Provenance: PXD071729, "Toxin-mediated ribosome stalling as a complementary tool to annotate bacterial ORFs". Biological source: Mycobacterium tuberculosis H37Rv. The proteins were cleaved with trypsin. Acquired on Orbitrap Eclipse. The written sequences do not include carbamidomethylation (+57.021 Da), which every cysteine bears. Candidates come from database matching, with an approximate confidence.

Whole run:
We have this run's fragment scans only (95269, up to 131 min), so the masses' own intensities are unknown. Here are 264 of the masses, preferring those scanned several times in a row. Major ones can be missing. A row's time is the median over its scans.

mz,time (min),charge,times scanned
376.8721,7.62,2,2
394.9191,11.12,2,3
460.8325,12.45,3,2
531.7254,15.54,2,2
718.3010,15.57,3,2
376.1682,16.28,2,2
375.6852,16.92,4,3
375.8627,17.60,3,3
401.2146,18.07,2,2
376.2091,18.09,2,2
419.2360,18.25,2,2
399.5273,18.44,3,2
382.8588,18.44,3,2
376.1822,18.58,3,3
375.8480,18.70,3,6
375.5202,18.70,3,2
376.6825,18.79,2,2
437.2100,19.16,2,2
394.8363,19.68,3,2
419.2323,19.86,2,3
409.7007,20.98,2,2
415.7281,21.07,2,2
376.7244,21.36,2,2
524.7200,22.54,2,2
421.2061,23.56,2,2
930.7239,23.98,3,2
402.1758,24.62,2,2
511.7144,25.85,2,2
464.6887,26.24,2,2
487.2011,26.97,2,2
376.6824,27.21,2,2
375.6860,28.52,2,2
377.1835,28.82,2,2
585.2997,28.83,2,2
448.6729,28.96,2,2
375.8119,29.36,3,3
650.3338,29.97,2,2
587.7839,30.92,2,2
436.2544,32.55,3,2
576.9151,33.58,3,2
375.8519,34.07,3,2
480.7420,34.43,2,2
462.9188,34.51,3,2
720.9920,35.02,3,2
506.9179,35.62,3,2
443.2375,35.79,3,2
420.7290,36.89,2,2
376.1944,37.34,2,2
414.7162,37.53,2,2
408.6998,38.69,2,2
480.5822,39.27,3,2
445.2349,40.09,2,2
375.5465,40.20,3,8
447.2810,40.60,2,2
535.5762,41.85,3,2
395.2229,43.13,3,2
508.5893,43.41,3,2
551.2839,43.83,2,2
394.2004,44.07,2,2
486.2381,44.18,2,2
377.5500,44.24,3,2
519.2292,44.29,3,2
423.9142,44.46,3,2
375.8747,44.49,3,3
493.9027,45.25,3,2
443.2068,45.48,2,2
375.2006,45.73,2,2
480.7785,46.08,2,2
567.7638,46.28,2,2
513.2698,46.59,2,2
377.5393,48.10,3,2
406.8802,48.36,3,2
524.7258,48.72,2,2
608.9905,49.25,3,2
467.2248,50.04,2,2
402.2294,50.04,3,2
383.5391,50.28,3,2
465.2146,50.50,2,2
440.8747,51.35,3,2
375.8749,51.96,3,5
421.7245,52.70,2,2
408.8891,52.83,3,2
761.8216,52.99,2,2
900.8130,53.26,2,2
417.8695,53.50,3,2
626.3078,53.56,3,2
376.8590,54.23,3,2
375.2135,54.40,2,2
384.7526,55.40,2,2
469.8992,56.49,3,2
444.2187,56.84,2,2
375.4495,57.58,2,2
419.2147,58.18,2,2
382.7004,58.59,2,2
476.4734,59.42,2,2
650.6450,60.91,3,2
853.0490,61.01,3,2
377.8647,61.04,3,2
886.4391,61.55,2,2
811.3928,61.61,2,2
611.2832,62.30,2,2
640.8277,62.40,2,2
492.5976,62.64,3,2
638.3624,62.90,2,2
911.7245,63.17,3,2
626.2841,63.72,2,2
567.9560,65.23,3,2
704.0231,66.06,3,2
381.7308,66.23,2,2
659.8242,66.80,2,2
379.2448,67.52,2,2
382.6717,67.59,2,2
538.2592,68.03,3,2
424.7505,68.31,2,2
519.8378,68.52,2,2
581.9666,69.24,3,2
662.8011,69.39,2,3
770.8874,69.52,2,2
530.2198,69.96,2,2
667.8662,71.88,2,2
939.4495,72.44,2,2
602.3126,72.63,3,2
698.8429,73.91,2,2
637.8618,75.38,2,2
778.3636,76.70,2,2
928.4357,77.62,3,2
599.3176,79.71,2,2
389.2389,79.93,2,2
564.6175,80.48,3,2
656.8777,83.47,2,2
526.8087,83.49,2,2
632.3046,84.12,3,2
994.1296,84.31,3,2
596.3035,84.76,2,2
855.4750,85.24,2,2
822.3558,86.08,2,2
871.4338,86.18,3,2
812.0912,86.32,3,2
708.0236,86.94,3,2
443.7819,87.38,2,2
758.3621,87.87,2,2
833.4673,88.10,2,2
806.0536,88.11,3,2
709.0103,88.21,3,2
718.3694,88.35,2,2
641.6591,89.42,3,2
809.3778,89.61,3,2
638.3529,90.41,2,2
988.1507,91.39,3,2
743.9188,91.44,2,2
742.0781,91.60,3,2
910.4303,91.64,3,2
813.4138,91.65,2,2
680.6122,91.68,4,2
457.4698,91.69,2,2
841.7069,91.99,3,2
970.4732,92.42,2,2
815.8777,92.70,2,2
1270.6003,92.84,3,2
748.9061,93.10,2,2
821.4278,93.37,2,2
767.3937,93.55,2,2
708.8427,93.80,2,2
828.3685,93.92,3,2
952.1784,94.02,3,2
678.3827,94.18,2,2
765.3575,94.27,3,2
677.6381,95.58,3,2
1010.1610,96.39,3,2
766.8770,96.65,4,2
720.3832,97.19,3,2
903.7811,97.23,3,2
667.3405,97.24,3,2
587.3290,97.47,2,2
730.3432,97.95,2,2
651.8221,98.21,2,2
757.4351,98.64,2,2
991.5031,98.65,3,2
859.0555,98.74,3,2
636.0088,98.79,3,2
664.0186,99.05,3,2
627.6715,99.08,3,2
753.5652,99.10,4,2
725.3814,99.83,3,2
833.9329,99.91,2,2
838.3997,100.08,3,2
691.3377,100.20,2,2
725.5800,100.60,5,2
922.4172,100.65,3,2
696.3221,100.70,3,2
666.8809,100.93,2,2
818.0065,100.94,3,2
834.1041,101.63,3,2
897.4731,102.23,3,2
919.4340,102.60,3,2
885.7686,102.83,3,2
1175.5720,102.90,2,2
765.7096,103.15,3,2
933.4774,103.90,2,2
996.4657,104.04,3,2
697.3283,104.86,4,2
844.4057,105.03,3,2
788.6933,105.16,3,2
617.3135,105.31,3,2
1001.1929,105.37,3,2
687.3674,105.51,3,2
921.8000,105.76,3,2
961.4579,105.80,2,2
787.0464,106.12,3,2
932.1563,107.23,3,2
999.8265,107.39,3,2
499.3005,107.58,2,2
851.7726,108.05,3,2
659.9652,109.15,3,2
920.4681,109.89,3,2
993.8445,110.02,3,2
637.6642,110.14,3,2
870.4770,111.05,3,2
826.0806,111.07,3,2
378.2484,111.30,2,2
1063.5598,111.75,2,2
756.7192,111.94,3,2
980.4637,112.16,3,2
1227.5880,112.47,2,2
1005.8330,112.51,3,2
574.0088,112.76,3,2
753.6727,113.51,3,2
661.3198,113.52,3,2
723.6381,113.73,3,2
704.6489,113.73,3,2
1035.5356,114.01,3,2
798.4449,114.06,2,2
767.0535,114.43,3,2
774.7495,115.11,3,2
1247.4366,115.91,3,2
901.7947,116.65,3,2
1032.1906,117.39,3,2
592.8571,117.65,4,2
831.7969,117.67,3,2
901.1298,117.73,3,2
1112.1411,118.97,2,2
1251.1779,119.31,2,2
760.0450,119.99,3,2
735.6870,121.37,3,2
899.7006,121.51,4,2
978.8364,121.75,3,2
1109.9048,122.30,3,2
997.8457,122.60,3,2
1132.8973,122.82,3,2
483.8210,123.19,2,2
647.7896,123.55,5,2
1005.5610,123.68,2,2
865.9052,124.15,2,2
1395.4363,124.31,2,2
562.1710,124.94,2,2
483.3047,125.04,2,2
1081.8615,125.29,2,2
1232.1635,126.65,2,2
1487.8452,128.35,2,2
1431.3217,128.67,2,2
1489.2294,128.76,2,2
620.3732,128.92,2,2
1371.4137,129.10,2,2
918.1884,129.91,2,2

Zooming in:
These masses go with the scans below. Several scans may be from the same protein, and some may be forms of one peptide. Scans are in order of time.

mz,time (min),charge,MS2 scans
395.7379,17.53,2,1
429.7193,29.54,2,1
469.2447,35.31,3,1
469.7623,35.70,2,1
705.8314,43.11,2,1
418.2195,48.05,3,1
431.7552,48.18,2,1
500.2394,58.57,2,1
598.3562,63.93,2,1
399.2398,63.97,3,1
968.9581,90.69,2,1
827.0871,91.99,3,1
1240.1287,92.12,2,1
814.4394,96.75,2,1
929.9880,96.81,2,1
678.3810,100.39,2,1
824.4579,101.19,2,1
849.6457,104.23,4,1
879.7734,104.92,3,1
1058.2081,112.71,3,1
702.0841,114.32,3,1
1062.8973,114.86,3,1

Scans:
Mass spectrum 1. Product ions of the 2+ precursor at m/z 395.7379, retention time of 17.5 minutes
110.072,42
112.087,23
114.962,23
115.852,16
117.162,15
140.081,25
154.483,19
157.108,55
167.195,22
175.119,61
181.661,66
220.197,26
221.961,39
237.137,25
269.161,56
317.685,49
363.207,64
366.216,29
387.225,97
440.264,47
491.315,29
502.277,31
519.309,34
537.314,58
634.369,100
Possible peptides:
  RPPPAPR (98%)
Identified fragments: 112.09: R-NH3 immonium | 157.11: y1-H2O | 175.12: y1 | 237.14: b2-NH3 | 269.16: y5++ | 317.69: y6++ | 387.23: precursor-NH3++ | 440.26: y4 | 502.28: b5-NH3 | 519.31: b5 | 537.31: y5 | 634.37: y6

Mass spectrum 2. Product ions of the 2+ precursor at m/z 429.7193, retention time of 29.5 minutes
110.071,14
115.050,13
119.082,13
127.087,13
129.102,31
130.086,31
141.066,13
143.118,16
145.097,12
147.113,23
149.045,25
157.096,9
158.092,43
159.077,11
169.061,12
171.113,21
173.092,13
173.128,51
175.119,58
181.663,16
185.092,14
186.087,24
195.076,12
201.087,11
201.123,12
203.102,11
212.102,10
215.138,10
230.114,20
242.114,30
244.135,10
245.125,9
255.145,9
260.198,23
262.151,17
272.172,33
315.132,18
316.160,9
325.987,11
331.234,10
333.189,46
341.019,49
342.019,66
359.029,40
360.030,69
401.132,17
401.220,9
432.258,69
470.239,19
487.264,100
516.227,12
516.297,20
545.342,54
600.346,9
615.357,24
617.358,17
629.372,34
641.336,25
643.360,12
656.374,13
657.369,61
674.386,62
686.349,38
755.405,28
Possible peptides:
  ATGIDEPR (90%)
Identified fragments: 145.10: a2 | 158.09: y1-NH3 | 173.09: b2 | 175.12: y1 | 212.10: b3-H2O | 230.11: b3 | 255.15: y2-NH3 | 272.17: y2 | 686.35: y6

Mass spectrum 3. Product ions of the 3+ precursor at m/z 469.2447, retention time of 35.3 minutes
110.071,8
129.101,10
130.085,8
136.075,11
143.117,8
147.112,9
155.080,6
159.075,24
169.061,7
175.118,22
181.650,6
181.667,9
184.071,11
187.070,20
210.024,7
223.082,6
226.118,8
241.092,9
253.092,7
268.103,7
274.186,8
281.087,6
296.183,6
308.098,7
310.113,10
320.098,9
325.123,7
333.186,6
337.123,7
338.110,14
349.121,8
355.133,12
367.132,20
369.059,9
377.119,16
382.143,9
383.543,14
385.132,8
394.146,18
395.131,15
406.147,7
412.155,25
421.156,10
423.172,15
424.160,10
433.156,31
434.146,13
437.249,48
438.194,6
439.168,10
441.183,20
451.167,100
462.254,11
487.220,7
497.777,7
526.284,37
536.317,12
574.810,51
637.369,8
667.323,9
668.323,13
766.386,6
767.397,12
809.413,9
Possible peptides:
  DAAPGAPSDRPVPR (90%)
Identified fragments: 159.08: a2 | 169.06: b2-H2O | 175.12: y1 | 187.07: b2 | 226.12: internal-APG | 383.54: y11+++ | 462.25: y8++ | 497.78: y9++ | 526.28: y10++ | 574.81: y11++
Probably mixed in: EGDTVYVR/2 at m/z 469.73, with 274.19: y2 | 437.25: y3 | 536.32: y4 | 637.37: y5 | 809.41: y7

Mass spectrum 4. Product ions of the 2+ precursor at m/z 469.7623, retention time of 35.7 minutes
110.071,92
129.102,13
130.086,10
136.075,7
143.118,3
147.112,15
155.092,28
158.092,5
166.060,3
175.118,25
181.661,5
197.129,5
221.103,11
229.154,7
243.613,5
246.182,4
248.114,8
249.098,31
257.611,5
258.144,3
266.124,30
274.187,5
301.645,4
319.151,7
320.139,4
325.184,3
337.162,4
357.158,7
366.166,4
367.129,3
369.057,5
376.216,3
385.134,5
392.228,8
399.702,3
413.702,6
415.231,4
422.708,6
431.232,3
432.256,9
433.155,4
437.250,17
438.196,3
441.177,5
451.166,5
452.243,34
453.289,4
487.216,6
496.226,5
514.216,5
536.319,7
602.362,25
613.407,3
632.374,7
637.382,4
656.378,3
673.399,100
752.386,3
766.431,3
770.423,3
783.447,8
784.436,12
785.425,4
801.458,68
Possible peptides:
  HQAGLSGLR (99%)
Identified fragments: 110.07: H immonium | 158.09: y1-NH3 | 175.12: y1 | 248.11: b2-H2O | 249.10: b2-NH3 | 258.14: internal-GLS | 266.12: b2 | 319.15: b3-H2O | 320.14: b3-NH3 | 337.16: b3 | 392.23: y8-H2O++ | 415.23: y4-NH3 | 432.26: y4 | 602.36: y6 | 656.38: y7-NH3 | 673.40: y7 | 783.45: y8-H2O | 784.44: y8-NH3 | 801.46: y8

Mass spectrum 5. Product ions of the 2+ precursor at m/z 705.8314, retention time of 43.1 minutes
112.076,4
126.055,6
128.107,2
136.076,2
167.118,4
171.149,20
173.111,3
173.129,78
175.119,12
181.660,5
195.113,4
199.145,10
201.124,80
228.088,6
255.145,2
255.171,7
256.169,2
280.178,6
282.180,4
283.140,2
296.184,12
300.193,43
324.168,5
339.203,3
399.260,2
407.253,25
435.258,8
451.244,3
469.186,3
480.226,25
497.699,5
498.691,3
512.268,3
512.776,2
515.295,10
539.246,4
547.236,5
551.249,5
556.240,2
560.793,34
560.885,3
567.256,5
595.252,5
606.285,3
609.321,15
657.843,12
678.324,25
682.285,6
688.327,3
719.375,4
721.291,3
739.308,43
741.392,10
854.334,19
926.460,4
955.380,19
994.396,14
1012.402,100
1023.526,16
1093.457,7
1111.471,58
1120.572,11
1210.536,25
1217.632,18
Possible peptides:
  TVVVGTDGSDSSMR (99%)
Identified fragments: 171.15: internal-VV-CO | 173.13: a2 | 175.12: y1 | 199.15: internal-VV | 201.12: b2 | 282.18: b3-H2O | 300.19: b3 | 399.26: b4 | 469.19: y9-H2O++ | 480.23: y4 | 497.70: y10-H2O++ | 547.24: y11-H2O++ | 556.24: y11++ | 595.25: y5 | 682.29: y6 | 721.29: y7-H2O | 739.31: y7 | 854.33: y8 | 955.38: y9 | 994.40: y10-H2O | 1012.40: y10 | 1093.46: y11-H2O | 1111.47: y11 | 1210.54: y12

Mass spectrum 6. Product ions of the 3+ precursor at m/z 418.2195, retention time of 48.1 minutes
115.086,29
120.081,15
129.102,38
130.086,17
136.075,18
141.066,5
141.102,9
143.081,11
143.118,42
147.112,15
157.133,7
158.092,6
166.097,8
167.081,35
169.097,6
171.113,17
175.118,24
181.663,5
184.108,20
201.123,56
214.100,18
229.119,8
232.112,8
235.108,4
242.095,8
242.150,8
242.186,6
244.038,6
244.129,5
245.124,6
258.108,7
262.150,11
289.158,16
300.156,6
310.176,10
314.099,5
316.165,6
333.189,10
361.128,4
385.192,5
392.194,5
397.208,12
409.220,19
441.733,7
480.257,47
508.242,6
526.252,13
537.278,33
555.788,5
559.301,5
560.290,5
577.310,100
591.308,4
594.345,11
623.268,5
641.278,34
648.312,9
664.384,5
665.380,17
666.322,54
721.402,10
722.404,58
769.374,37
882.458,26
Possible peptides:
  AADILKDESYK (99%)
Identified fragments: 115.09: a2 | 129.10: y1-H2O | 130.09: y1-NH3 | 136.08: Y immonium | 143.08: b2 | 147.11: y1 | 258.11: b3 | 310.18: y2 | 385.19: y6++ | 397.21: y3 | 441.73: y7++ | 508.24: y4-H2O | 526.25: y4 | 555.79: y9++ | 591.31: y10++ | 623.27: y5-H2O | 641.28: y5 | 769.37: y6 | 882.46: y7
Probably mixed in: GIEGFASR/2 at m/z 418.72, with 171.11: b2 | 175.12: y1 | 262.15: y2 | 300.16: b3 | 333.19: y3 | 480.26: y4 | 537.28: y5 | 666.32: y6

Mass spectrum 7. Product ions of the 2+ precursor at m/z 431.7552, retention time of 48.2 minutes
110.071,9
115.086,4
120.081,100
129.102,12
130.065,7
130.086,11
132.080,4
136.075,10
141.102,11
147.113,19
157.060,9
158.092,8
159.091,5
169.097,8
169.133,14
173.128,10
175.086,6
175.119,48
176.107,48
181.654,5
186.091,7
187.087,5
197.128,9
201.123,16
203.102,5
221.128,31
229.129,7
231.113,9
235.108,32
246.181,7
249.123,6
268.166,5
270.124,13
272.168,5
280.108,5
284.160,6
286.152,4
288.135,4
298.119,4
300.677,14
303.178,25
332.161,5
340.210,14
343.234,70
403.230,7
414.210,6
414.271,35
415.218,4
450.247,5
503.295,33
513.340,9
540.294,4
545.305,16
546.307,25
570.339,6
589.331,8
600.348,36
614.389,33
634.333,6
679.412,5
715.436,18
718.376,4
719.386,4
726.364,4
Possible peptides:
  FTTVAPVK (99%)
Identified fragments: 120.08: F immonium | 129.10: y1-H2O | 130.09: y1-NH3 | 147.11: y1 | 221.13: a2 | 231.11: b2-H2O | 246.18: y2 | 249.12: b2 | 268.17: internal-VAP | 332.16: b3-H2O | 343.23: y3 | 414.27: y4 | 513.34: y5 | 614.39: y6 | 715.44: y7

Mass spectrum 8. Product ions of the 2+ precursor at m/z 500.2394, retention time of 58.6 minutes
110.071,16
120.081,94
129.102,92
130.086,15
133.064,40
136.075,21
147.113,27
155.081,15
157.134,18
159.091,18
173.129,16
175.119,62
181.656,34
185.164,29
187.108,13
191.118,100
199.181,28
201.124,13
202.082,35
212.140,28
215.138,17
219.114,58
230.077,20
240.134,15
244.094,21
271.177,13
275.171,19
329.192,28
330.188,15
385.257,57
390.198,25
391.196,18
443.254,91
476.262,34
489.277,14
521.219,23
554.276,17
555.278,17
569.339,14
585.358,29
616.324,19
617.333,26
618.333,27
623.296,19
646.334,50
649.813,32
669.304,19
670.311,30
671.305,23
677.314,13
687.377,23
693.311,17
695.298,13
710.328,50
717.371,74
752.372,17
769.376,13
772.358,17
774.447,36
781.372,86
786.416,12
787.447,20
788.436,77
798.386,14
Possible peptides:
  AFASM(ox)FPGR (99%)
Identified fragments: 120.08: F immonium | 175.12: y1 | 191.12: a2 | 219.11: b2 | 329.19: y3 | 476.26: y4 | 623.30: y5 | 646.33: y6-CH4SO | 693.31: y6-NH3 | 710.33: y6 | 717.37: y7-CH4SO | 781.37: y7

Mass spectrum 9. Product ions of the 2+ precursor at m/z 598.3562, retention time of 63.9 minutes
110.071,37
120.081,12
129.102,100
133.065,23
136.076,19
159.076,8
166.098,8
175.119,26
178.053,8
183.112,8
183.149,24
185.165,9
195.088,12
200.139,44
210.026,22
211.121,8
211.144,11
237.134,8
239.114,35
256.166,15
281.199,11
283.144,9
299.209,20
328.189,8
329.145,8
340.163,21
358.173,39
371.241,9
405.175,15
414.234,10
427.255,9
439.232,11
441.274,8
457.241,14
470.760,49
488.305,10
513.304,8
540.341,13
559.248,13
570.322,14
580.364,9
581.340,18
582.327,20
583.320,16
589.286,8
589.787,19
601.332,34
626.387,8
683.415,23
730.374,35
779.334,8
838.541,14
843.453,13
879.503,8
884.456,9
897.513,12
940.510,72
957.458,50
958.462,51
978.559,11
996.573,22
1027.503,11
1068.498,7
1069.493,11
Possible peptides:
  AKVDVLIVHTT (99%)
Identified fragments: 110.07: H immonium | 183.11: b2-NH3 | 200.14: b2 | 281.20: b3-H2O | 299.21: b3 | 328.19: internal-DVL | 340.16: y3-H2O | 358.17: y3 | 414.23: b4 | 427.26: internal-VDVL | 439.23: y4-H2O | 441.27: internal-DVLI | 457.24: y4 | 488.31: b9++ | 513.30: b5 | 570.32: y5 | 626.39: b6 | 683.42: y6 | 838.54: b8 | 879.50: y8-H2O | 897.51: y8 | 978.56: y9-H2O | 996.57: y9
Probably mixed in: SAVPIEPDTIR/2 at m/z 599.33, with 159.08: b2 | 175.12: y1 | 601.33: y5 | 730.37: y6 | 843.45: y7 | 940.51: y8

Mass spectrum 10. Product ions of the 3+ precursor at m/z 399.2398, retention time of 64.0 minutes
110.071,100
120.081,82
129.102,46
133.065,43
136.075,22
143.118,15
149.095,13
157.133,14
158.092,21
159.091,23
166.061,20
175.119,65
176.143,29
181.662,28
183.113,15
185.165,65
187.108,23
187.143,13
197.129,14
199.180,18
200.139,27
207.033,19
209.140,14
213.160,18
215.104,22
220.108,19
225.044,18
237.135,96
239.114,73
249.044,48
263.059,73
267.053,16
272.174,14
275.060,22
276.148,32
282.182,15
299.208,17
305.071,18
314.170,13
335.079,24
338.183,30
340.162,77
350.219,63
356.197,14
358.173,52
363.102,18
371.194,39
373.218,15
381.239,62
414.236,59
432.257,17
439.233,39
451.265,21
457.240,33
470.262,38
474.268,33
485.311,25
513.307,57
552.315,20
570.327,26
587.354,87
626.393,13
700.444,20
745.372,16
Same neutral mass as scan 9, at another charge and at about the same time. Shared peaks include that scan's b2, b3, b4, b5, b6, y3, y4 and y5.
Possible peptides:
  AKVDVLIVHTT (99%)
Identified fragments: 110.07: H immonium | 183.11: b2-NH3 | 200.14: b2 | 282.18: b3-NH3 | 299.21: b3 | 314.17: internal-VDV | 338.18: internal-VHT | 340.16: y3-H2O | 350.22: internal-IVH | 358.17: y3 | 414.24: b4 | 439.23: y4-H2O | 451.27: internal-IVHT | 457.24: y4 | 485.31: a5 | 513.31: b5 | 552.32: y5-H2O | 570.33: y5 | 626.39: b6

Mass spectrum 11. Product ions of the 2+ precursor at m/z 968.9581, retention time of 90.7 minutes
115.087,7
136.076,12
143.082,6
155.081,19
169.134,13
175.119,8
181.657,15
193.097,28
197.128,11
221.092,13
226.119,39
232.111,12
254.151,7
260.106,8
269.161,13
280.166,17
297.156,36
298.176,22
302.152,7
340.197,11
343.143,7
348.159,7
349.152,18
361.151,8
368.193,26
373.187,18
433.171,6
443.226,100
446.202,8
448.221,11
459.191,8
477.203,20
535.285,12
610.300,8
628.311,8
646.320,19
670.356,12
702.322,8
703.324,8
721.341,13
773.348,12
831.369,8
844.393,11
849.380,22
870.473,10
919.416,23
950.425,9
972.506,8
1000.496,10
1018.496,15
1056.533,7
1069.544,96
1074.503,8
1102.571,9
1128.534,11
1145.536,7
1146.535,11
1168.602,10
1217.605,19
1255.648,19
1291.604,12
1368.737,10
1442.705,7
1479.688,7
Possible peptides:
  GYQPVTPFGAPYSEPGAAAG (90%)
Identified fragments: 136.08: Y immonium | 193.10: a2 | 221.09: b2 | 226.12: internal-GAP | 280.17: internal-PVT-H2O | 297.16: internal-PGAA | 298.18: internal-PVT | 302.15: internal-PFG | 349.15: b3 | 368.19: internal-PGAAA | 373.19: internal-PFGA | 443.23: y6 | 446.20: b4 | 628.31: b6-H2O | 646.32: b6 | 919.42: y10 | 1000.50: b10-H2O | 1018.50: b10 | 1291.60: y14

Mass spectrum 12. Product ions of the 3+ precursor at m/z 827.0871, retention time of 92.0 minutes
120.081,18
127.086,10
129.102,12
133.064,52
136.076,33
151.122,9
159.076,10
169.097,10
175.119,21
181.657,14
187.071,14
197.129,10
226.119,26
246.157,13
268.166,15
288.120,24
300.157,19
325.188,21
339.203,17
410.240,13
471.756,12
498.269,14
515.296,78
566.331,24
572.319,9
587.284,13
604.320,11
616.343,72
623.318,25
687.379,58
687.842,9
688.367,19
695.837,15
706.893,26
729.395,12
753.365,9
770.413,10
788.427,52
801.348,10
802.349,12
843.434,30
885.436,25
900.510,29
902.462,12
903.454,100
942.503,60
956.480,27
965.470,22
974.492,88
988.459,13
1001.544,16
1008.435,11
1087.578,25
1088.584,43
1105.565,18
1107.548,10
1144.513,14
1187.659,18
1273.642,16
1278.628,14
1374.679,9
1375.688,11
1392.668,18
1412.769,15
Possible peptides:
  APVAAGVYNVYTGELADTATPTAAR (99%)
Identified fragments: 136.08: Y immonium | 159.08: internal-TG | 169.10: b2 | 175.12: y1 | 187.07: internal-GE | 197.13: internal-PV | 246.16: y2 | 268.17: b3 | 288.12: internal-TGE | 300.16: internal-GEL | 339.20: b4 | 410.24: b5 | 498.27: y5-NH3 | 515.30: y5 | 566.33: b7 | 616.34: y6 | 687.38: y7 | 687.84: y14++ | 729.40: b8 | 770.41: y8-H2O | 788.43: y8 | 843.43: b9 | 885.44: y9-H2O | 903.45: y9 | 942.50: b10 | 956.48: y10-H2O | 974.49: y10 | 1087.58: y11 | 1105.57: b11 | 1273.64: y13 | 1374.68: y14 | 1375.69: y14 iso1 | 1392.67: b14

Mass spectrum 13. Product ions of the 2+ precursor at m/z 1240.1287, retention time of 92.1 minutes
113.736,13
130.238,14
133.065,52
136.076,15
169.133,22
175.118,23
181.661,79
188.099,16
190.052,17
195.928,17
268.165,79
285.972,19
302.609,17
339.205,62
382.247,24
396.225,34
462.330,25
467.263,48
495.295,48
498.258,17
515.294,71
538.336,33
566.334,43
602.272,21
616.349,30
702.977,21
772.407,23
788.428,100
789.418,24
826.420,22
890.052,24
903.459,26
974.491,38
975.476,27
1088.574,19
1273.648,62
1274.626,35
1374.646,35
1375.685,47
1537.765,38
The same neutral mass as scan 12, in a different charge state and at about the same time. The peaks in common include that scan's b7, y1, y5, y6, y8, y9, y10 and y13.
Possible peptides:
  APVAAGVYNVYTGELADTATPTAAR (99%)
Identified fragments: 136.08: Y immonium | 175.12: y1 | 268.17: b3 | 339.21: b4 | 396.23: internal-PVAAG | 467.26: b6 | 495.30: internal-PVAAGV | 498.26: y5-NH3 | 515.29: y5 | 538.34: a7 | 566.33: b7 | 616.35: y6 | 788.43: y8 | 826.42: b9-NH3 | 903.46: y9 | 974.49: y10 | 1273.65: y13 | 1374.65: b14-H2O | 1375.69: b14-NH3 | 1537.77: y15

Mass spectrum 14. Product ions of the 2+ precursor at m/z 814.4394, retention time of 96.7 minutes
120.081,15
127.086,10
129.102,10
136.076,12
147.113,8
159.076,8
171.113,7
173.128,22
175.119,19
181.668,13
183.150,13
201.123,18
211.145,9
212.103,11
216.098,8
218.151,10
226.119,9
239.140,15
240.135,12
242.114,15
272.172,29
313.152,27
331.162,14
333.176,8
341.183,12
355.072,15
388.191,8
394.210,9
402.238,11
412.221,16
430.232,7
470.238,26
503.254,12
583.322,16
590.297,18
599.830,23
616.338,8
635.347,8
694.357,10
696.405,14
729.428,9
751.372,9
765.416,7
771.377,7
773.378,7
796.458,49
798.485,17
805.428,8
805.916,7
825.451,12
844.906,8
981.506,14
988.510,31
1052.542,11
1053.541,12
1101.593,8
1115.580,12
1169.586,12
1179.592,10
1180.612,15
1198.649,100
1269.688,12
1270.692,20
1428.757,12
Possible peptides:
  VTGTAPIYEILHDAK (99%)
Identified fragments: 129.10: y1-H2O | 136.08: Y immonium | 147.11: y1 | 159.08: internal-TG | 173.13: a2 | 183.15: internal-PI-CO | 201.12: b2 | 211.15: internal-PI | 218.15: y2 | 240.14: b3-H2O | 331.16: internal-TGTA | 333.18: y3 | 341.18: b4-H2O | 402.24: a5 | 412.22: b5-H2O | 430.23: b5 | 470.24: y4 | 503.25: internal-PIYE | 583.32: y5 | 599.83: y10++ | 616.34: internal-PIYEI | 635.35: y11++ | 696.41: y6 | 805.43: precursor-H2O++ | 805.92: precursor-NH3++ | 825.45: y7 | 988.51: y8 | 1101.59: y9 | 1198.65: y10 | 1269.69: y11

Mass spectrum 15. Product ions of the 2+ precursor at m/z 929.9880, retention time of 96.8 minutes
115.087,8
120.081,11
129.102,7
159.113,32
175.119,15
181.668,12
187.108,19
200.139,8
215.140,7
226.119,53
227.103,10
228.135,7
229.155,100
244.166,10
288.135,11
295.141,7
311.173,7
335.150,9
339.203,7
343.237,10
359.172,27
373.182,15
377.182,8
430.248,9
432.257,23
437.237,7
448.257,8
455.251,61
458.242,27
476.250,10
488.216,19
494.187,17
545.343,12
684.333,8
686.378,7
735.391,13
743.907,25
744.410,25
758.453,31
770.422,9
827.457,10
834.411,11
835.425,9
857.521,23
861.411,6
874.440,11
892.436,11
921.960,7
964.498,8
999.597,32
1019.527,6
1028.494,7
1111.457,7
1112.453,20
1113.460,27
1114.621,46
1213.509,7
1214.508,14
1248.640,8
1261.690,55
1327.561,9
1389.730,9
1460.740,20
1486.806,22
Possible peptides:
  SVADPQFDAAVNVIGTVR (99%)
Identified fragments: 120.08: F immonium | 159.11: a2 | 175.12: y1 | 187.11: b2 | 432.26: y4 | 488.22: internal-DPQF | 545.34: y5 | 686.38: y13-H2O++ | 735.39: y14-NH3++ | 743.91: y14++ | 744.41: y14++ iso1 | 758.45: y7 | 857.52: y8 | 999.60: y10 | 1114.62: y11 | 1261.69: y12 | 1486.81: y14

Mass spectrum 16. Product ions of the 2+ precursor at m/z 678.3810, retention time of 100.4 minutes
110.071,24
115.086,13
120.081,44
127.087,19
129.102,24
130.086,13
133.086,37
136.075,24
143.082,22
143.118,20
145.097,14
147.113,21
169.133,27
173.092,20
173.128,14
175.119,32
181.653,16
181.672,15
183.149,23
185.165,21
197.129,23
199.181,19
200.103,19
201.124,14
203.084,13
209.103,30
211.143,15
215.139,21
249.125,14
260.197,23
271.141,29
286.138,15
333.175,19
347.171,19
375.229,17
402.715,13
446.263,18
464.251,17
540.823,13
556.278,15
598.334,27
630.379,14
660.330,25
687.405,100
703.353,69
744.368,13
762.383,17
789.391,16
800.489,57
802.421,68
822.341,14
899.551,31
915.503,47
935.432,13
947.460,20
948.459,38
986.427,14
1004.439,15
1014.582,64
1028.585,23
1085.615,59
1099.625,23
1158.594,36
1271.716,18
Possible peptides:
  AAQADVLGALADLK (99%)
Identified fragments: 115.09: a2 | 129.10: y1-H2O | 130.09: y1-NH3 | 143.08: b2 | 147.11: y1 | 260.20: y2 | 271.14: b3 | 286.14: internal-ADV | 375.23: y3 | 446.26: y4 | 556.28: b6 | 598.33: y12-H2O++ | 630.38: y6 | 687.41: y7 | 800.49: y8 | 899.55: y9 | 1014.58: y10 | 1085.62: y11

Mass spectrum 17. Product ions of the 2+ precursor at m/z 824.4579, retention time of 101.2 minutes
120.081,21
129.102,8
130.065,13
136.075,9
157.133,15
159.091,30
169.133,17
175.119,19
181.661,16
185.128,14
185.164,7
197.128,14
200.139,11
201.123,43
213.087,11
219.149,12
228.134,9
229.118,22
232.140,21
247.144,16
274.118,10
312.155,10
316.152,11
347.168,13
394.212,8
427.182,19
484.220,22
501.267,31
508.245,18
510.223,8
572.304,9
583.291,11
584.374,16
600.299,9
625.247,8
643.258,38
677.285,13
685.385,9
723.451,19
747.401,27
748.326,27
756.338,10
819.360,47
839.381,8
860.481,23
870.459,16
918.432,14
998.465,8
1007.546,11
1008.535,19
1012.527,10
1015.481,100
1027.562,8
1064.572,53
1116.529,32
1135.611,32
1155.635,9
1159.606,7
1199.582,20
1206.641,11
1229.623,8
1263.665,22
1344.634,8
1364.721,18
Possible peptides:
  ALVTGAAGFIGSTLVDR (99%)
Identified fragments: 120.08: F immonium | 157.13: a2 | 175.12: y1 | 185.13: b2 | 747.40: y7 | 860.48: y8 | 1007.55: y9 | 1027.56: b12-H2O | 1064.57: y10 | 1135.61: y11 | 1206.64: y12 | 1263.67: y13 | 1364.72: y14
Probably mixed in: DLSWVPDVDTDITPVAANTDDGR/3 at m/z 824.72, with 229.12: b2 | 232.14: y2 | 316.15: b3 | 347.17: y3 | 677.29: y6 | 748.33: y7 | 819.36: y8 | 918.43: y9 | 1015.48: y10 | 1116.53: y11 | 1344.63: y13

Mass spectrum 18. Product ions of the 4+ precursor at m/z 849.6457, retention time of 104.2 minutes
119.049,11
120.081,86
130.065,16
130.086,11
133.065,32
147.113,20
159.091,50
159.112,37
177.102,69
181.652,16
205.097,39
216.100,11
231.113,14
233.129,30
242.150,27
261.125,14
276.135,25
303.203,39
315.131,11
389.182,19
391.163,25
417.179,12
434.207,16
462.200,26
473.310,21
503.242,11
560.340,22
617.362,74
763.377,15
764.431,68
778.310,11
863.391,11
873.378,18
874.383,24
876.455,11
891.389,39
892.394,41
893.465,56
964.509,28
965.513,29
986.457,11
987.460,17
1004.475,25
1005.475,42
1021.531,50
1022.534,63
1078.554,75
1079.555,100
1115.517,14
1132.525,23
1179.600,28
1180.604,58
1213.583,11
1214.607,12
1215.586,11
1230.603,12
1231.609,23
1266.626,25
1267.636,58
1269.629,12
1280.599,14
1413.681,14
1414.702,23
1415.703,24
Possible peptides: none found
Part of the spectrum fits: GFADAGSDGIIQFSTGGAEFGSGLGVK/3 at m/z 849.08, with 147.11: y1 | 205.10: b2 | 276.14: b3 | 303.20: y3 | 391.16: b4 | 462.20: b5 | 473.31: y5 | 560.34: y6 | 617.36: y7 | 764.43: y8 | 891.39: b10 | 964.51: y10 | 1004.48: b11 | 1021.53: y11 | 1078.55: y12 | 1132.53: b12 | 1179.60: y13 | 1266.63: y14

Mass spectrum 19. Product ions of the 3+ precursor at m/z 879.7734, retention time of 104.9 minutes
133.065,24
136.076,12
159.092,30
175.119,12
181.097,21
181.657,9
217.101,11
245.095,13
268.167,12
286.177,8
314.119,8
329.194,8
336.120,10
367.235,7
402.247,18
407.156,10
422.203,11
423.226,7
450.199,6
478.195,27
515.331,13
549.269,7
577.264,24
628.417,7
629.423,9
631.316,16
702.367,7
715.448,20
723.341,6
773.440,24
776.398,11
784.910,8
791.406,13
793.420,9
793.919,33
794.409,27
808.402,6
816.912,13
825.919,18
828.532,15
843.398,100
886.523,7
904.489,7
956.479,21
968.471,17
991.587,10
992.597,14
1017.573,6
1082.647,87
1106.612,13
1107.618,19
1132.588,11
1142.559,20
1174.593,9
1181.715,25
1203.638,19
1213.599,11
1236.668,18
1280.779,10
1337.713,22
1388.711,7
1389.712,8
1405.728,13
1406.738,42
Possible peptides:
  ALTVTTDPPVEGGWAWLPDEAQGAR (90%)
Identified fragments: 159.09: W immonium | 175.12: y1 | 268.17: b3-H2O | 286.18: b3 | 367.24: b4-H2O | 422.20: y8++ | 423.23: internal-PPVE | 631.32: y6 | 702.37: b7 | 843.40: y8 | 956.48: y9 | 968.47: y18++ | 1142.56: y10 | 1213.60: y11
Probably mixed in: DGYAAVVPVLPLSDTIK/2 at m/z 879.49, with 336.12: b3 | 407.16: b4 | 478.20: b5 | 577.26: b6 | 773.44: y7 | 886.52: y8 | 1082.65: y10 | 1181.72: y11 | 1280.78: y12

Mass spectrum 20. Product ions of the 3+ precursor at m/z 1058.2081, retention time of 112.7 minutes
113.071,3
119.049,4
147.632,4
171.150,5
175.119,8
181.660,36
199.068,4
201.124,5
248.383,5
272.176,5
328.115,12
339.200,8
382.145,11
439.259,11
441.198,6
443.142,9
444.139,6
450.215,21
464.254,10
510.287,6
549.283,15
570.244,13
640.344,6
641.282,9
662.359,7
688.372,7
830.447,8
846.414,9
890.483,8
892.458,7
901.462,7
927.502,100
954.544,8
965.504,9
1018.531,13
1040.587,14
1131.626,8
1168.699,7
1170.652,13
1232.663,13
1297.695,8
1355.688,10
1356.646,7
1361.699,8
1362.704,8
Possible peptides:
  SMYFPGAIAAVQGEAPLLDAEIPAANGVATAR at M+1 (55%)
Identified fragments: 175.12: y1 | 382.15: b3 | 439.26: internal-PLLD | 464.25: y10++ | 688.37: y7 | 830.45: y9 | 927.50: y10 | 1040.59: y11 | 1355.69: y14

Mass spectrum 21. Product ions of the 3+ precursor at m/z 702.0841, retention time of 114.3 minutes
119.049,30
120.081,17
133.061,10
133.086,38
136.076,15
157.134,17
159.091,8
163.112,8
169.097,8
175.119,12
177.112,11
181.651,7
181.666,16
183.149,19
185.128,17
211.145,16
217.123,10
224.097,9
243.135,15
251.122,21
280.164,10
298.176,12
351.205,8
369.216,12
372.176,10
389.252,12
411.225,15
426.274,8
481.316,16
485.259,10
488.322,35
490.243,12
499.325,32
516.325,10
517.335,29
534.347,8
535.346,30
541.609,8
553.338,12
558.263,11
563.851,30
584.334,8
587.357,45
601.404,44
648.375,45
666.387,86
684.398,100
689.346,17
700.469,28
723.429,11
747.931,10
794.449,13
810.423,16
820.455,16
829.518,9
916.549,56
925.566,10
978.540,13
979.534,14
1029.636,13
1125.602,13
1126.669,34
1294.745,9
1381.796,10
Possible peptides:
  ALAPTVAVSPAPISEVLVTLR (99%)
Identified fragments: 157.13: a2 | 175.12: y1 | 185.13: b2 | 280.16: internal-PTV-H2O | 298.18: internal-PTV | 369.22: internal-APTV | 389.25: y3 | 488.32: y4 | 553.34: b6 | 563.85: y10++ | 601.40: y5 | 700.47: y6 | 723.43: b8 | 829.52: y7 | 916.55: y8 | 1029.64: y9 | 1126.67: y10 | 1381.80: y13

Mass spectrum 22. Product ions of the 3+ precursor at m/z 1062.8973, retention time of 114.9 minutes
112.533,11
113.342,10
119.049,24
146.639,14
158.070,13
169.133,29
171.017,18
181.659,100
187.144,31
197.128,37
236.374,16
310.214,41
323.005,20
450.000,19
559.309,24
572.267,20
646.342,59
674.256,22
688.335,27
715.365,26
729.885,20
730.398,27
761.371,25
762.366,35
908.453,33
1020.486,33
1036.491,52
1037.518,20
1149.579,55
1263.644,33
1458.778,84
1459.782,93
Possible peptides:
  TINAGFQLADGQTVGIAAPVIIQFDSPISDK (60%)
Identified fragments: 187.14: a2 | 197.13: b2-H2O | 310.21: internal-PVI | 559.31: y5 | 646.34: y6 | 729.89: y13++ | 761.37: y7 | 908.45: y8 | 1036.49: y9 | 1149.58: y10 | 1458.78: y13 | 1459.78: y13 iso1

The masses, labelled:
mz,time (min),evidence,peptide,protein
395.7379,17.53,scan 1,RPPPAPR,lprQ
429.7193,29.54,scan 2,ATGIDEPR,Conserved protein (O53874)
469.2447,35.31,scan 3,DAAPGAPSDRPVPR,Conserved protein (O53874)
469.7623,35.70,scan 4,HQAGLSGLR,lipL
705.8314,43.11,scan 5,TVVVGTDGSDSSMR,Rv1636
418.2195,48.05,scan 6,AADILKDESYK,Rv1636
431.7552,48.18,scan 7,FTTVAPVK,lprQ
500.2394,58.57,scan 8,AFASM(ox)FPGR,lipL
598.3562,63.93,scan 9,AKVDVLIVHTT,Rv1636
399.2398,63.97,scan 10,AKVDVLIVHTT,Rv1636
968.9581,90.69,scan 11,GYQPVTPFGAPYSEPGAAAG,lipL
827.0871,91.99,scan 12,APVAAGVYNVYTGELADTATPTAAR,bsaP
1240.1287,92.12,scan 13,APVAAGVYNVYTGELADTATPTAAR,bsaP
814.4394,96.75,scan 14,VTGTAPIYEILHDAK,Rv1636
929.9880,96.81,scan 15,SVADPQFDAAVNVIGTVR,galE1
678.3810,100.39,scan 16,AAQADVLGALADLK,Conserved protein (O53874)
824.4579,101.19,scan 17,ALVTGAAGFIGSTLVDR,galE1
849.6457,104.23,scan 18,not assigned,-
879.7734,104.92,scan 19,ALTVTTDPPVEGGWAWLPDEAQGAR,lprQ
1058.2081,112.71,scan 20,SMYFPGAIAAVQGEAPLLDAEIPAANGVATAR at M+1 (uncertain),"lipL, if the peptide is right"
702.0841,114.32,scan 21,ALAPTVAVSPAPISEVLVTLR,Conserved protein (O53874)
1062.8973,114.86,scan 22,TINAGFQLADGQTVGIAAPVIIQFDSPISDK (uncertain),"lprQ, if the peptide is right"

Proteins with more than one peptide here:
- Scans 1, 7 and 19: 3 peptides of L,D-transpeptidase 5 (lprQ, P9WKV3). These scans cover residues 60-66, 149-156 and 193-217 of its 451 residues. Scan 22 may belong here too.
- Scans 2, 3, 16 and 21: 4 peptides of Conserved protein (Rv0862c, O53874). These scans cover residues 94-107, 176-189, 285-292 and 599-619 of its 756 residues.
- Scans 4, 8 and 11: 3 peptides of Esterase/beta-lactamase LipL (lipL, P71778). These scans cover residues 38-46, 136-144 and 410-429 of its 429 residues. Scan 20 may belong here too.
- Scans 5, 6, 9, 10 and 14: 4 peptides of Universal stress protein Rv1636 (Rv1636, P9WFC9). These scans cover residues 6-19, 49-74 and 136-146 of its 146 residues.
- Scans 15 and 17: 2 peptides of UDP-glucose 4-epimerase (galE1, P9WN67). These scans cover residues 3-19 and 86-103 of its 314 residues.